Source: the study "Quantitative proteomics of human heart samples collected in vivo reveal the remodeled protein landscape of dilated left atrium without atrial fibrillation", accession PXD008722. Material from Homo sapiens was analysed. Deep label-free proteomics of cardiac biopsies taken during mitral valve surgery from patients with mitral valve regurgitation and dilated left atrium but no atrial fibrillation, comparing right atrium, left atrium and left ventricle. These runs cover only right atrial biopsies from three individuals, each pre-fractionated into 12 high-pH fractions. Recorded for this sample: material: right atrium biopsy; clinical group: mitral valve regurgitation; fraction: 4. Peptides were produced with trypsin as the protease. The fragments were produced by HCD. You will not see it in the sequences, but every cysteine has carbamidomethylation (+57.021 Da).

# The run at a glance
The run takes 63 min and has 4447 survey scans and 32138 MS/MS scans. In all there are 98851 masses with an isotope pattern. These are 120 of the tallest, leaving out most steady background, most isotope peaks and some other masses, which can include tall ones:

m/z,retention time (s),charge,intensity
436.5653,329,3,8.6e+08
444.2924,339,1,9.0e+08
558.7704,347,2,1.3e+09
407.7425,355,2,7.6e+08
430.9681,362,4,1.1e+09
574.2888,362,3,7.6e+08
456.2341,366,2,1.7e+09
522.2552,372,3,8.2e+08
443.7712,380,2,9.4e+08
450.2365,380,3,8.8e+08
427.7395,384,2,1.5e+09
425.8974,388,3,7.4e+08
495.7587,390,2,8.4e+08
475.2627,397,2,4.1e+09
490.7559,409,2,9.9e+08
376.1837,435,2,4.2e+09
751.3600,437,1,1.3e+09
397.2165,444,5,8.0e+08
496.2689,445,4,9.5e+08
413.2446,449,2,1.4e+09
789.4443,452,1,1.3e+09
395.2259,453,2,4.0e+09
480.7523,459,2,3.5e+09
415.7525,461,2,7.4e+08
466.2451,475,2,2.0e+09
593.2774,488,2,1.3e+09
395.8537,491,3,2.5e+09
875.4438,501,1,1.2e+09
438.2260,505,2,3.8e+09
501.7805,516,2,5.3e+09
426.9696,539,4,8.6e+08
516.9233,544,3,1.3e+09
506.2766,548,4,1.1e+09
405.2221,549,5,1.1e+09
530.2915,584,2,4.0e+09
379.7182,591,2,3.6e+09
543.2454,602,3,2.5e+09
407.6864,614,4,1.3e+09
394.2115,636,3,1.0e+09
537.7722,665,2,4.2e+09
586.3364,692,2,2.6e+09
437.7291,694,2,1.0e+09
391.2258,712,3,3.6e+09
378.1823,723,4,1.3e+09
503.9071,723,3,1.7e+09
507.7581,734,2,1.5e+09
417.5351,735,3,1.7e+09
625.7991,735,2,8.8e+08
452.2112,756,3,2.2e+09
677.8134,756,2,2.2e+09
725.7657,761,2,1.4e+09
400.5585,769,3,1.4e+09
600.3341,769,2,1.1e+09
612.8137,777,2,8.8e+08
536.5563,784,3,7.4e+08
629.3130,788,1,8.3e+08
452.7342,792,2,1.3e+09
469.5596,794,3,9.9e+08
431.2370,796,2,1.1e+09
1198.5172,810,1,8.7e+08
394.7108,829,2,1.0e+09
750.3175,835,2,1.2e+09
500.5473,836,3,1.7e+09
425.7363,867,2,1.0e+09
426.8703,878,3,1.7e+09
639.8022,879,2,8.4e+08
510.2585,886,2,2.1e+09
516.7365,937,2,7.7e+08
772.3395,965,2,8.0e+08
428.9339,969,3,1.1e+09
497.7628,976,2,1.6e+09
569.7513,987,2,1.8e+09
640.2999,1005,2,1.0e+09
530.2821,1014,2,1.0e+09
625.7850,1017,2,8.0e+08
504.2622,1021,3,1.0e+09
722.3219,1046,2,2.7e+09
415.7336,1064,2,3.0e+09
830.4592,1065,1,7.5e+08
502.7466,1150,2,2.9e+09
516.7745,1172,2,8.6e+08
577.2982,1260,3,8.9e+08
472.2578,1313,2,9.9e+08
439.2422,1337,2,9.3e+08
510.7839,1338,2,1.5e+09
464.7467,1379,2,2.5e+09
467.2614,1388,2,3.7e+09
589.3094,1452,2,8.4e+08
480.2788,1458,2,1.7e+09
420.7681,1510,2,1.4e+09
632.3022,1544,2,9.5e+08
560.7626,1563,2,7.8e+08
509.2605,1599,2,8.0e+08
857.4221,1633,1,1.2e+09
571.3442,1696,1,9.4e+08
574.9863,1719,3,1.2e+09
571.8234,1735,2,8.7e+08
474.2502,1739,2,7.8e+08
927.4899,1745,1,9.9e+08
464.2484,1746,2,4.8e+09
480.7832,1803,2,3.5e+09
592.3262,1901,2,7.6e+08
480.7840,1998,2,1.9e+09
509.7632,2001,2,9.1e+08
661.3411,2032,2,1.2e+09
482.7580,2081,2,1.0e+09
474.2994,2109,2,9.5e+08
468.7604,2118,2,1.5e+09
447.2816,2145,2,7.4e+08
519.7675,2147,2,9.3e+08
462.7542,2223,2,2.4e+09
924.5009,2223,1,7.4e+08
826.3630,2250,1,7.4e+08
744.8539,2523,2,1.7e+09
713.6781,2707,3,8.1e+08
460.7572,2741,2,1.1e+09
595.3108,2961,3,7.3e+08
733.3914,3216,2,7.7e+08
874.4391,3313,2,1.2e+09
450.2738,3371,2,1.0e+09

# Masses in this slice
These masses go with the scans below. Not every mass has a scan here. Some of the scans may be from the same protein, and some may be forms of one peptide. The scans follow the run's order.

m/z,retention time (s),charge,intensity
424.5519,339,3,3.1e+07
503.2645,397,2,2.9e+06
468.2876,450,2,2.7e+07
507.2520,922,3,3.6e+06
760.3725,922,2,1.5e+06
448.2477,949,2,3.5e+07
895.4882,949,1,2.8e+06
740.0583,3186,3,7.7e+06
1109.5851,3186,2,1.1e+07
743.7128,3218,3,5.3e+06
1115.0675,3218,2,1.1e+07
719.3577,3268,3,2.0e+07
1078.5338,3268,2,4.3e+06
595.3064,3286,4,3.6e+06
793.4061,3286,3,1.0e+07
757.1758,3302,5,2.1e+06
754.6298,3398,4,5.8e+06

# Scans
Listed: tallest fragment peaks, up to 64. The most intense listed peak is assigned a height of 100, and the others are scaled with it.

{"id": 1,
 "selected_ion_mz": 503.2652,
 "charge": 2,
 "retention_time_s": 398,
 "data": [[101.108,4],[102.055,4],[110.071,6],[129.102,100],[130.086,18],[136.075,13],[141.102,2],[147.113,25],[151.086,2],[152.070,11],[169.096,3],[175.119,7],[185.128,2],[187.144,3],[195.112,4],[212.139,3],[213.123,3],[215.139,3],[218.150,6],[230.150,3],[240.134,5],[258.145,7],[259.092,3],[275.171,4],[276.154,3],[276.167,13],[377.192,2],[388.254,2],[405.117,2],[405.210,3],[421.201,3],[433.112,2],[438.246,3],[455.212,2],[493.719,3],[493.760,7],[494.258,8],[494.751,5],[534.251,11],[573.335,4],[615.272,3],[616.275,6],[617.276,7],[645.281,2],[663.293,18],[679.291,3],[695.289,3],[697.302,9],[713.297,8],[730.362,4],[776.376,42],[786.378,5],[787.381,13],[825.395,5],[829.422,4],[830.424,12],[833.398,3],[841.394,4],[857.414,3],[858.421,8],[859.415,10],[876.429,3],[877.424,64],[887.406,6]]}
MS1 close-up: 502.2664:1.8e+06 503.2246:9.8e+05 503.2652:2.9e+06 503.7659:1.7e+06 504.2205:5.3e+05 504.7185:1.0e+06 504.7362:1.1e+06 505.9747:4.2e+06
Likeliest peptide: KTLEEETR (confidence 0.99)
Protein: Myosin-14 (MYH14, Q7Z406)
Peak assignments:
m/z 101.108: a1
m/z 102.055: E immonium
m/z 175.119: y1
m/z 212.139: b2-H2O
m/z 213.123: b2-NH3
m/z 230.150: b2
m/z 276.167: y2
m/z 405.210: y3
m/z 494.258: prec-H2O 2+
m/z 494.751: prec-NH3 2+
m/z 534.251: y4
m/z 645.281: y5-H2O
m/z 663.293: y5
m/z 730.362: b6
m/z 776.376: y6
m/z 859.415: y7-H2O
m/z 877.424: y7

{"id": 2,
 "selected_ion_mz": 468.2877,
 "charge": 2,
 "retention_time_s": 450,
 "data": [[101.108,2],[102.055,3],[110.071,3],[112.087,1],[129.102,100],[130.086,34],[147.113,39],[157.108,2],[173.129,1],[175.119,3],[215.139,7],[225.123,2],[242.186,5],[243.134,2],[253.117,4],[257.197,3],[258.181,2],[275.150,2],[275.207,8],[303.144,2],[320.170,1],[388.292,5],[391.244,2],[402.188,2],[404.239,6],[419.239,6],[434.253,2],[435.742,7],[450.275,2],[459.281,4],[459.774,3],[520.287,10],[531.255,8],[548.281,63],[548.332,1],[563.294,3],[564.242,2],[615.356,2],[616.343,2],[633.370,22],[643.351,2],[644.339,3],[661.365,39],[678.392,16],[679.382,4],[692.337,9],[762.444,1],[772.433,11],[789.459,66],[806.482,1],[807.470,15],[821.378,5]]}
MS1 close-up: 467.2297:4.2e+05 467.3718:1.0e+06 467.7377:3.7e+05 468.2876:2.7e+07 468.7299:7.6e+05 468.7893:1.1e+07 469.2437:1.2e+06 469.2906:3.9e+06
Likeliest peptide: RYVELKK (confidence 0.99)
Protein: NADH dehydrogenase [ubiquinone] 1 alpha subcomplex subunit 2 (NDUFA2, O43678)
Peak assignments:
m/z 101.108: K immonium
m/z 102.055: E immonium
m/z 112.087: R-NH3 immonium
m/z 129.102: y1-H2O
m/z 130.086: y1-NH3
m/z 147.113: y1
m/z 215.139: EL-CO internal
m/z 225.123: EL-H2O internal
m/z 242.186: LK internal
m/z 243.134: EL internal
m/z 257.197: y2-H2O
m/z 258.181: y2-NH3
m/z 275.207: y2
m/z 303.144: b2-NH3
m/z 320.170: b2
m/z 388.292: y3
m/z 391.244: a3
m/z 419.239: b3
m/z 459.281: prec-H2O 2+
m/z 459.774: prec-NH3 2+
m/z 520.287: a4
m/z 531.255: b4-NH3
m/z 548.281: b4
m/z 633.370: a5
m/z 643.351: b5-H2O
m/z 644.339: b5-NH3
m/z 661.365: b5
m/z 762.444: y6-NH3
m/z 772.433: b6-NH3
m/z 789.459: b6

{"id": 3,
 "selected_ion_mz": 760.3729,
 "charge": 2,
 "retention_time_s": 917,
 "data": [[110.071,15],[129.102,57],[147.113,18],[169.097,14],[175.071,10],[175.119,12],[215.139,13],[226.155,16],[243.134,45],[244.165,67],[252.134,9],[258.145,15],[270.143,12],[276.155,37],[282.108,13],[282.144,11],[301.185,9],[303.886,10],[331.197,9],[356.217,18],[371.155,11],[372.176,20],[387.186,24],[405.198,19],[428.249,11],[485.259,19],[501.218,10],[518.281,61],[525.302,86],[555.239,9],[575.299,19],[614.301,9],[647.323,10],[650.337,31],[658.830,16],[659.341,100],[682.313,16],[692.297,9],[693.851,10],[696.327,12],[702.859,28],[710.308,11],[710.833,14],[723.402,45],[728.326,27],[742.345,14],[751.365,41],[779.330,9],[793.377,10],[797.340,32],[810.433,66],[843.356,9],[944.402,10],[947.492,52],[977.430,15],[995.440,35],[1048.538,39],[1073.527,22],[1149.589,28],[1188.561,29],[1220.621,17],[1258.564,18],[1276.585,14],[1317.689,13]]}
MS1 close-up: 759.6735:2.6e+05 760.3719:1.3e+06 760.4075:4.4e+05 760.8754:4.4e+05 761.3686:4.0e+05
Likeliest peptide: DSPATTHSPTPPSPK (confidence 0.99)
Protein: Nascent polypeptide-associated complex subunit alpha, muscle-specific form (NACA, E9PAV3)
Peak assignments:
m/z 110.071: H immonium
m/z 129.102: y1-H2O
m/z 147.113: y1
m/z 169.097: PA internal
m/z 175.071: a2
m/z 226.155: y2-H2O
m/z 244.165: y2
m/z 252.134: PAT-H2O internal
m/z 270.143: PAT internal
m/z 282.108: b3-H2O
m/z 282.144: PPS internal
m/z 331.197: y3
m/z 371.155: b4
m/z 428.249: y4
m/z 525.302: y5
m/z 555.239: b6-H2O
m/z 575.299: y11 2+
m/z 650.337: y13-H2O 2+
m/z 659.341: y13 2+
m/z 682.313: a7
m/z 692.297: b7-H2O
m/z 693.851: y14-H2O 2+
m/z 702.859: y14 2+
m/z 710.308: b7
m/z 723.402: y7
m/z 751.365: prec-H2O 2+
m/z 779.330: b8-H2O
m/z 797.340: b8
m/z 810.433: y8
m/z 947.492: y9
m/z 977.430: b10-H2O
m/z 995.440: b10
m/z 1048.538: y10
m/z 1149.589: y11
m/z 1220.621: y12
m/z 1258.564: b13-H2O
m/z 1276.585: b13

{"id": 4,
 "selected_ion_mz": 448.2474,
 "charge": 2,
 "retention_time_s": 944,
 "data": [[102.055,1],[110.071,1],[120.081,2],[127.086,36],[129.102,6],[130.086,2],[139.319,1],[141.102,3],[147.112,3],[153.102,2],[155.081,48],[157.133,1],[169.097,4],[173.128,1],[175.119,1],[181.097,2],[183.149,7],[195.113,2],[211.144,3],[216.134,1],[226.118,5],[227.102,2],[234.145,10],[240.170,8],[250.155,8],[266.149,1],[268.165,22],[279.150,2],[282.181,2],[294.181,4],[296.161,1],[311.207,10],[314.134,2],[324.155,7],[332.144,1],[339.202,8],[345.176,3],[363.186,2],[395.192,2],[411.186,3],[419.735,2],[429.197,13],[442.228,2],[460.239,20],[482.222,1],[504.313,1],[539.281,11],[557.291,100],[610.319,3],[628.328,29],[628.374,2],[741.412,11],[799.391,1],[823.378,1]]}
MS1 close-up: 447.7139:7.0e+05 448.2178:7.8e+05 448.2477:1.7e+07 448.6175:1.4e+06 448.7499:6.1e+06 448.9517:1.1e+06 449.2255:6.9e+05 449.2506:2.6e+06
Likeliest peptide: GPLAPPESK (confidence 0.99)
Protein: Nascent polypeptide-associated complex subunit alpha, muscle-specific form (NACA, E9PAV3)
Peak assignments:
m/z 102.055: E immonium
m/z 127.086: a2
m/z 129.102: y1-H2O
m/z 130.086: y1-NH3
m/z 141.102: AP-CO internal
m/z 147.112: y1
m/z 155.081: b2
m/z 169.097: AP internal
m/z 183.149: PL-CO internal
m/z 195.113: PP internal
m/z 211.144: PL internal
m/z 216.134: y2-H2O
m/z 227.102: PE internal
m/z 234.145: y2
m/z 240.170: a3
m/z 250.155: b3-H2O
m/z 266.149: APP internal
m/z 268.165: b3
m/z 279.150: y5 2+
m/z 282.181: PLA internal
m/z 311.207: a4
m/z 314.134: PES internal
m/z 324.155: PPE internal
m/z 339.202: b4
m/z 345.176: y3-H2O
m/z 363.186: y3
m/z 395.192: APPE internal
m/z 411.186: PPES internal
m/z 419.735: y8 2+
m/z 442.228: y4-H2O
m/z 460.239: y4
m/z 539.281: y5-H2O
m/z 557.291: y5
m/z 610.319: y6-H2O
m/z 628.328: y6
m/z 741.412: y7

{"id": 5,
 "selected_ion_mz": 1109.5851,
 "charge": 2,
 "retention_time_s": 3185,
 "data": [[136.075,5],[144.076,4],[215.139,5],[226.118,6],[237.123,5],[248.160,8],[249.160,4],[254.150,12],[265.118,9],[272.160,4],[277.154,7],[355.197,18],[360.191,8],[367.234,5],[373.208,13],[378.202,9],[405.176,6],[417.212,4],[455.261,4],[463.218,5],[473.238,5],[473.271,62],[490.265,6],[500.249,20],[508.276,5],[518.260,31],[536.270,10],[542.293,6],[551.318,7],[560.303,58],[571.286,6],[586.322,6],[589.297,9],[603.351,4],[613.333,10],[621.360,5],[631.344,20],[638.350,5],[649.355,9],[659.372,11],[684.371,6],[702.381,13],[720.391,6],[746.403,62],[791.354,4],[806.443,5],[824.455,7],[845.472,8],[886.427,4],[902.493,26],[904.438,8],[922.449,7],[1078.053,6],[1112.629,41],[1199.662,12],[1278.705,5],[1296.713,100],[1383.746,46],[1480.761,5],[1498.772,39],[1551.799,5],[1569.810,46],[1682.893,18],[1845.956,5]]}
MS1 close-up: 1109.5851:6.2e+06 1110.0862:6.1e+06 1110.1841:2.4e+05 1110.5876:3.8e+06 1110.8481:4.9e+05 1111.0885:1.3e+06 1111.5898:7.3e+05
Likeliest peptide: GTLTYLADSPSPLGVSVSPQTK (confidence 0.99)
Protein: Nascent polypeptide-associated complex subunit alpha, muscle-specific form (NACA, E9PAV3)
Peak assignments:
m/z 136.075: Y immonium
m/z 215.139: TL internal
m/z 226.118: PQ internal
m/z 237.123: TY-CO internal
m/z 248.160: y2
m/z 249.160: YL-CO internal
m/z 254.150: b3-H2O
m/z 265.118: TY internal
m/z 272.160: b3
m/z 277.154: YL internal
m/z 355.197: b4-H2O
m/z 360.191: LTY-H2O internal
m/z 367.234: PLGV internal
m/z 373.208: b4
m/z 378.202: LTY internal
m/z 455.261: y4-H2O
m/z 463.218: YLAD internal
m/z 473.271: y4
m/z 508.276: a5
m/z 518.260: b5-H2O
m/z 536.270: b5
m/z 542.293: y5-H2O
m/z 551.318: PSPLGV internal
m/z 560.303: y5
m/z 621.360: a6
m/z 631.344: b6-H2O
m/z 649.355: b6
m/z 659.372: y6
m/z 702.381: b7-H2O
m/z 720.391: b7
m/z 746.403: y7
m/z 845.472: y8
m/z 902.493: y9
m/z 904.438: b9-H2O
m/z 922.449: b9
m/z 1112.629: y11
m/z 1199.662: y12
m/z 1278.705: y13-H2O
m/z 1296.713: y13
m/z 1383.746: y14
m/z 1480.761: y15-H2O
m/z 1498.772: y15
m/z 1551.799: y16-H2O
m/z 1569.810: y16
m/z 1682.893: y17
m/z 1845.956: y18

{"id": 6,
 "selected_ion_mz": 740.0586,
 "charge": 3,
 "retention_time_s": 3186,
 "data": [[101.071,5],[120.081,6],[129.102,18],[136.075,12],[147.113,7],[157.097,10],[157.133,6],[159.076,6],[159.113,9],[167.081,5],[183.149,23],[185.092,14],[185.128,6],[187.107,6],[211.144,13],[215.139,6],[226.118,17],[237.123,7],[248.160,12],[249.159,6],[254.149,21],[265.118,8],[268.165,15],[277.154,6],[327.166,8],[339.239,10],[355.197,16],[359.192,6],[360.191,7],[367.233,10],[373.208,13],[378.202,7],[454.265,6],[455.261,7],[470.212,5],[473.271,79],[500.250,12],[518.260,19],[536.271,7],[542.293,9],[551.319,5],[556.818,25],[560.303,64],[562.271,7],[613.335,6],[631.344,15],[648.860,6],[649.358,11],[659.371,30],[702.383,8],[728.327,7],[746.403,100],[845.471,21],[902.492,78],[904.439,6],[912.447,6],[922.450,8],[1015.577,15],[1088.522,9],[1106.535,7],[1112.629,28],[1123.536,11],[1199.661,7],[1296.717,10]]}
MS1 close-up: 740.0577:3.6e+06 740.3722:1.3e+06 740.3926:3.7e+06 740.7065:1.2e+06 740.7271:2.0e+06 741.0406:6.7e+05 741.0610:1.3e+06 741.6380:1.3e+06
The same neutral mass as scan 5, in a different charge state and at about the same time. Recurring here: scan 5's y5, y6, y7, y8, y9, y11, y12 and y13.
Likeliest peptide: GTLTYLADSPSPLGVSVSPQTK (confidence 0.99)
Protein: Nascent polypeptide-associated complex subunit alpha, muscle-specific form (NACA, E9PAV3)
Peak assignments:
m/z 101.071: Q immonium
m/z 129.102: y1-H2O
m/z 136.075: Y immonium
m/z 147.113: y1
m/z 157.097: GV internal
m/z 157.133: LA-CO internal
m/z 159.076: b2
m/z 159.113: VS-CO internal
m/z 167.081: SP-H2O internal
m/z 183.149: PL-CO internal
m/z 185.092: SP internal
m/z 185.128: LA internal
m/z 187.107: VS internal
m/z 211.144: PL internal
m/z 215.139: TL internal
m/z 226.118: PQ internal
m/z 237.123: TY-CO internal
m/z 248.160: y2
m/z 249.159: YL-CO internal
m/z 254.149: b3-H2O
m/z 265.118: TY internal
m/z 268.165: PLG internal
m/z 277.154: YL internal
m/z 327.166: PQT internal
m/z 355.197: b4-H2O
m/z 359.192: y3-NH3
m/z 360.191: LTY-H2O internal
m/z 367.233: PLGV internal
m/z 373.208: b4
m/z 378.202: LTY internal
m/z 454.265: PLGVS internal
m/z 455.261: y4-H2O
m/z 473.271: y4
m/z 518.260: b5-H2O
m/z 536.271: b5
m/z 542.293: y5-H2O
m/z 551.319: PSPLGV internal
m/z 556.818: y11 2+
m/z 560.303: y5
m/z 631.344: b6-H2O
m/z 648.860: y13 2+
m/z 649.358: b6
m/z 659.371: y6
m/z 702.383: b7-H2O
m/z 746.403: y7
m/z 845.471: y8
m/z 902.492: y9
m/z 904.439: b9-H2O
m/z 922.450: b9
m/z 1015.577: y10
m/z 1088.522: b11-H2O
m/z 1106.535: b11
m/z 1112.629: y11
m/z 1199.661: y12
m/z 1296.717: y13

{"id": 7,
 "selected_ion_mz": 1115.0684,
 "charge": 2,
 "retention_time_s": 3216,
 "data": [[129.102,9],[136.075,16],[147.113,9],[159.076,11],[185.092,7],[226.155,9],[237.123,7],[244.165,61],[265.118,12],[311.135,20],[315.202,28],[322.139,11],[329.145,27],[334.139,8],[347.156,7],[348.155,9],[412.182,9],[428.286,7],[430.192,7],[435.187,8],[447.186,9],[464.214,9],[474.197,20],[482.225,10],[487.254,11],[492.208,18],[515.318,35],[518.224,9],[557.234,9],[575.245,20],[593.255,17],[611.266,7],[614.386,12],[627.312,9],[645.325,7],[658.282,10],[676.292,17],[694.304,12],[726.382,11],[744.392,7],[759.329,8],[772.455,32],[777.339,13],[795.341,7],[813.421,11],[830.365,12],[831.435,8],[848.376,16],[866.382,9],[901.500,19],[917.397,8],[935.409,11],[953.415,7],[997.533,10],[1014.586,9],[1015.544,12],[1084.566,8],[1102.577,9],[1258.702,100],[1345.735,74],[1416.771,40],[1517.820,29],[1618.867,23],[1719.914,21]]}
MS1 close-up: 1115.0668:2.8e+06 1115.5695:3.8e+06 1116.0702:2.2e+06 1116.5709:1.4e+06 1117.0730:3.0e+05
Likeliest peptide: GTSTYTTTASPFLEGTVSLAPK (confidence 0.99)
Protein: Nascent polypeptide-associated complex subunit alpha, muscle-specific form (NACA, E9PAV3)
Peak assignments:
m/z 129.102: y1-H2O
m/z 136.075: Y immonium
m/z 147.113: y1
m/z 159.076: b2
m/z 185.092: SP internal
m/z 226.155: y2-H2O
m/z 237.123: TY-CO internal
m/z 244.165: y2
m/z 265.118: TY internal
m/z 315.202: y3
m/z 329.145: b4-H2O
m/z 347.156: b4
m/z 428.286: y4
m/z 487.254: PFLE internal
m/z 492.208: b5-H2O
m/z 515.318: y5
m/z 593.255: b6-H2O
m/z 611.266: b6
m/z 614.386: y6
m/z 645.325: PFLEGT internal
m/z 694.304: b7-H2O
m/z 772.455: y8
m/z 866.382: b9-H2O
m/z 901.500: y9
m/z 953.415: b10-H2O
m/z 1014.586: y10
m/z 1258.702: y12
m/z 1345.735: y13
m/z 1416.771: y14
m/z 1517.820: y15
m/z 1618.867: y16
m/z 1719.914: y17

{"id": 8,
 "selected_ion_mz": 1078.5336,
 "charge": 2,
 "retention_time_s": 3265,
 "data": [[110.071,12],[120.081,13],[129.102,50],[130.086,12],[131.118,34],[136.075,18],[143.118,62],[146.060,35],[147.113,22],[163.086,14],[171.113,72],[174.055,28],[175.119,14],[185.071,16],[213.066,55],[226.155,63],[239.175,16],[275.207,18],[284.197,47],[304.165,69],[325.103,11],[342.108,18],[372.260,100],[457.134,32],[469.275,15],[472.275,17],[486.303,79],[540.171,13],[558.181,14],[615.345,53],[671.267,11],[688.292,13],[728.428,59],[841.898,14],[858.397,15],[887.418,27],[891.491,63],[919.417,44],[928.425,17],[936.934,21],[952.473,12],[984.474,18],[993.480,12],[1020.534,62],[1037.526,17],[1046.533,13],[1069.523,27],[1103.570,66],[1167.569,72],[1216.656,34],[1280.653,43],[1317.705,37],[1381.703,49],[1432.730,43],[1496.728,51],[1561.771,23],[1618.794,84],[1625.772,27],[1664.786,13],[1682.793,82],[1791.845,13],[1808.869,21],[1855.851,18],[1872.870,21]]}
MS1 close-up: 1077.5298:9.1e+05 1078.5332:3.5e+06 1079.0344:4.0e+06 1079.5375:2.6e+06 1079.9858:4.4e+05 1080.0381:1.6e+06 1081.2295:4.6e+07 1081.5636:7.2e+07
Likeliest peptide: GIIW[Trp->Kynurenin]GEDTLM[Oxidation]EYLENPKK (confidence 0.90)
Protein: Cytochrome c (CYCS, P99999)
Peak assignments:
m/z 129.102: y1-H2O
m/z 130.086: y1-NH3
m/z 136.075: Y immonium
m/z 143.118: a2
m/z 147.113: y1
m/z 171.113: b2
m/z 226.155: PK internal
m/z 275.207: y2
m/z 284.197: b3
m/z 304.165: IW[Trp->Kynurenin] internal
m/z 372.260: y3
m/z 469.275: y4-NH3
m/z 486.303: y4
m/z 615.345: y5
m/z 728.428: y6
m/z 841.898: y14 2+
m/z 858.397: b8-H2O
m/z 891.491: y7
m/z 928.425: y15-NH3 2+
m/z 936.934: y15 2+
m/z 984.474: y16-H2O 2+
m/z 993.480: y16 2+
m/z 1020.534: y8
m/z 1046.533: prec-CH4SO 2+
m/z 1069.523: prec-H2O 2+
m/z 1103.570: y9-CH4SO
m/z 1167.569: y9
m/z 1216.656: y10-CH4SO
m/z 1280.653: y10
m/z 1317.705: y11-CH4SO
m/z 1381.703: y11
m/z 1432.730: y12-CH4SO
m/z 1496.728: y12
m/z 1561.771: y13-CH4SO
m/z 1618.794: y14-CH4SO
m/z 1625.772: y13
m/z 1664.786: y14-H2O
m/z 1682.793: y14
m/z 1808.869: y15-CH4SO
m/z 1855.851: y15-NH3
m/z 1872.870: y15

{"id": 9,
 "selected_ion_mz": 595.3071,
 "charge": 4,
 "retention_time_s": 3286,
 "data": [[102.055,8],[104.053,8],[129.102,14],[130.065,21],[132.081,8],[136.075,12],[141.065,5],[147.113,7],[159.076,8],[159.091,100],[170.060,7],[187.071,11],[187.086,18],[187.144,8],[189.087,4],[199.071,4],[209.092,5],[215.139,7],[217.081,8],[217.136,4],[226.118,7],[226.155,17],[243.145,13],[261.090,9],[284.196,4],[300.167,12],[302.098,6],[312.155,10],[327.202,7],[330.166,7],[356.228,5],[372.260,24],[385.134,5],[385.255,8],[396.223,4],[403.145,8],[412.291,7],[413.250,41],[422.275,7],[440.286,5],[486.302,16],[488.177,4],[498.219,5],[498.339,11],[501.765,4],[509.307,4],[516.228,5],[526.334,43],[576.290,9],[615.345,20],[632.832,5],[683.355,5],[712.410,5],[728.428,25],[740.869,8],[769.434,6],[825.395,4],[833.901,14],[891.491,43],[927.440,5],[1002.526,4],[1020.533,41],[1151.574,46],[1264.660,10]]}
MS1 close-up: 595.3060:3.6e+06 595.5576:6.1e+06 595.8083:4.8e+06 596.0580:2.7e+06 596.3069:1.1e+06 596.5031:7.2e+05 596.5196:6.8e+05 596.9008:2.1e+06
Against scan 8, this peptide measures about 222.15 Da heavier. The peaks in common include scan 8's y1, y3, y4, y5, y6, y7 and y8.
Likeliest peptide: NKGIIWGEDTLMEYLENPKK (confidence 0.99)
Protein: Cytochrome c (CYCS, P99999)
Peak assignments:
m/z 102.055: E immonium
m/z 104.053: M immonium
m/z 129.102: y1-H2O
m/z 136.075: Y immonium
m/z 147.113: y1
m/z 159.076: GE-CO internal
m/z 159.091: W immonium
m/z 187.071: GE internal
m/z 187.144: TL-CO internal
m/z 189.087: DT-CO internal
m/z 199.071: DT-H2O internal
m/z 215.139: TL internal
m/z 217.081: DT internal
m/z 226.118: b2-NH3
m/z 226.155: PK internal
m/z 243.145: b2
m/z 261.090: ME internal
m/z 284.196: GII internal
m/z 300.167: b3
m/z 302.098: GED internal
m/z 312.155: DTL-H2O internal
m/z 330.166: DTL internal
m/z 372.260: y3
m/z 385.255: a4
m/z 396.223: b4-NH3
m/z 403.145: GEDT internal
m/z 412.291: KGII internal
m/z 413.250: b4
m/z 486.302: y4
m/z 488.177: WGED internal
m/z 498.339: a5
m/z 501.765: y8-H2O 2+
m/z 509.307: b5-NH3
m/z 526.334: b5
m/z 576.290: y9 2+
m/z 615.345: y5
m/z 632.832: y10 2+
m/z 683.355: y11 2+
m/z 712.410: b6
m/z 728.428: y6
m/z 740.869: y12 2+
m/z 769.434: b7
m/z 825.395: y14-NH3 2+
m/z 833.901: y14 2+
m/z 891.491: y7
m/z 1002.526: y8-H2O
m/z 1020.533: y8
m/z 1151.574: y9
m/z 1264.660: y10

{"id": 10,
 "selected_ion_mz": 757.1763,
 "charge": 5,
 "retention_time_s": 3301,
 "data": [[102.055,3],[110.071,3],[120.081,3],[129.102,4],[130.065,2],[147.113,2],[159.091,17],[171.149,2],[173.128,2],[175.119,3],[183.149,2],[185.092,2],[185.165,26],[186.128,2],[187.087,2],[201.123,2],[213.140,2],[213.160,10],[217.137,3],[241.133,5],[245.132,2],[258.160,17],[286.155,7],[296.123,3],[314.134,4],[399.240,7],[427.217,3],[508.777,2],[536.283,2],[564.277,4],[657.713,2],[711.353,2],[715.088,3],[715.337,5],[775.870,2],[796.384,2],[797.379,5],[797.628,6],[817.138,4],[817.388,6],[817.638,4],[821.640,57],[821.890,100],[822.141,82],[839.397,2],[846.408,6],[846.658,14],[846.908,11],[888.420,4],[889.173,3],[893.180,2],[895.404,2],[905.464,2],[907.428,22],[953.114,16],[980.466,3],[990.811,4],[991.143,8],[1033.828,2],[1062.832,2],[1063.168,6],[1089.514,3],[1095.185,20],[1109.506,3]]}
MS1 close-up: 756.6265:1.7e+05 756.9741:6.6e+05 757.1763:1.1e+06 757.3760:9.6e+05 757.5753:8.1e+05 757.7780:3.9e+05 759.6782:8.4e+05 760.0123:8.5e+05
Likeliest peptide: LVWVPSELHGFEAAALRDEGEEEAEVELAESGRR at M+1 (confidence 0.90)
Protein: Myosin-14 (MYH14, Q7Z406)
Peak assignments:
m/z 102.055: E immonium
m/z 110.071: H immonium
m/z 120.081: F immonium
m/z 159.091: W immonium
m/z 175.119: y1
m/z 185.092: PS internal
m/z 185.165: a2
m/z 213.160: b2
m/z 258.160: VW-CO internal
m/z 286.155: VW internal
m/z 296.123: PSE-H2O internal
m/z 314.134: PSE internal
m/z 399.240: b3
m/z 427.217: PSEL internal
m/z 508.777: y9 2+
m/z 564.277: PSELH internal
m/z 796.384: y22 3+
m/z 821.890: y15-H2O 2+
m/z 839.397: y23 3+
m/z 888.420: y24 3+
m/z 895.404: y16 2+
m/z 907.428: y25 3+
m/z 953.114: y26 3+
m/z 990.811: y27 3+
m/z 991.143: y27 3+ iso1
m/z 1033.828: y28 3+
m/z 1062.832: y29 3+
m/z 1063.168: y29 3+ iso1
m/z 1095.185: y30 3+

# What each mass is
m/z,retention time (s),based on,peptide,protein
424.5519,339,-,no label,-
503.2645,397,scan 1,KTLEEETR,MYH14
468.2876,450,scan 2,RYVELKK,NDUFA2
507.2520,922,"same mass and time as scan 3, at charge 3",DSPATTHSPTPPSPK,NACA
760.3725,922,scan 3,DSPATTHSPTPPSPK,NACA
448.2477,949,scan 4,GPLAPPESK,NACA
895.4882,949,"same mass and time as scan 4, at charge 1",GPLAPPESK,NACA
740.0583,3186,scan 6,GTLTYLADSPSPLGVSVSPQTK,NACA
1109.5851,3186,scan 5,GTLTYLADSPSPLGVSVSPQTK,NACA
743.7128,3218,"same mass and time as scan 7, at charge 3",GTSTYTTTASPFLEGTVSLAPK,NACA
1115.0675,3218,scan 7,GTSTYTTTASPFLEGTVSLAPK,NACA
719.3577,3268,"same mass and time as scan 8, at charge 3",GIIW[Trp->Kynurenin]GEDTLM[Oxidation]EYLENPKK,CYCS
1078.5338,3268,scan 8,GIIW[Trp->Kynurenin]GEDTLM[Oxidation]EYLENPKK,CYCS
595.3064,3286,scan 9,NKGIIWGEDTLMEYLENPKK,CYCS
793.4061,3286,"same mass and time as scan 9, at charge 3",NKGIIWGEDTLMEYLENPKK,CYCS
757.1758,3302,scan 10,LVWVPSELHGFEAAALRDEGEEEAEVELAESGRR at M+1,MYH14
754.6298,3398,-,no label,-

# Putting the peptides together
- Scans 1 and 10: 2 peptides of Myosin-14 (MYH14, Q7Z406). These scans cover residues 55-88 and 1198-1205 of its 1995 residues.
- Scans 3, 4, 5, 6 and 7: 4 peptides of Nascent polypeptide-associated complex subunit alpha, muscle-specific form (NACA, E9PAV3). These scans cover residues 665-686, 785-806, 848-862 and 1760-1768 of its 2078 residues.
- Scans 8 and 9: 2 peptides of Cytochrome c (CYCS, P99999). These scans cover residues 55-74 of its 105 residues.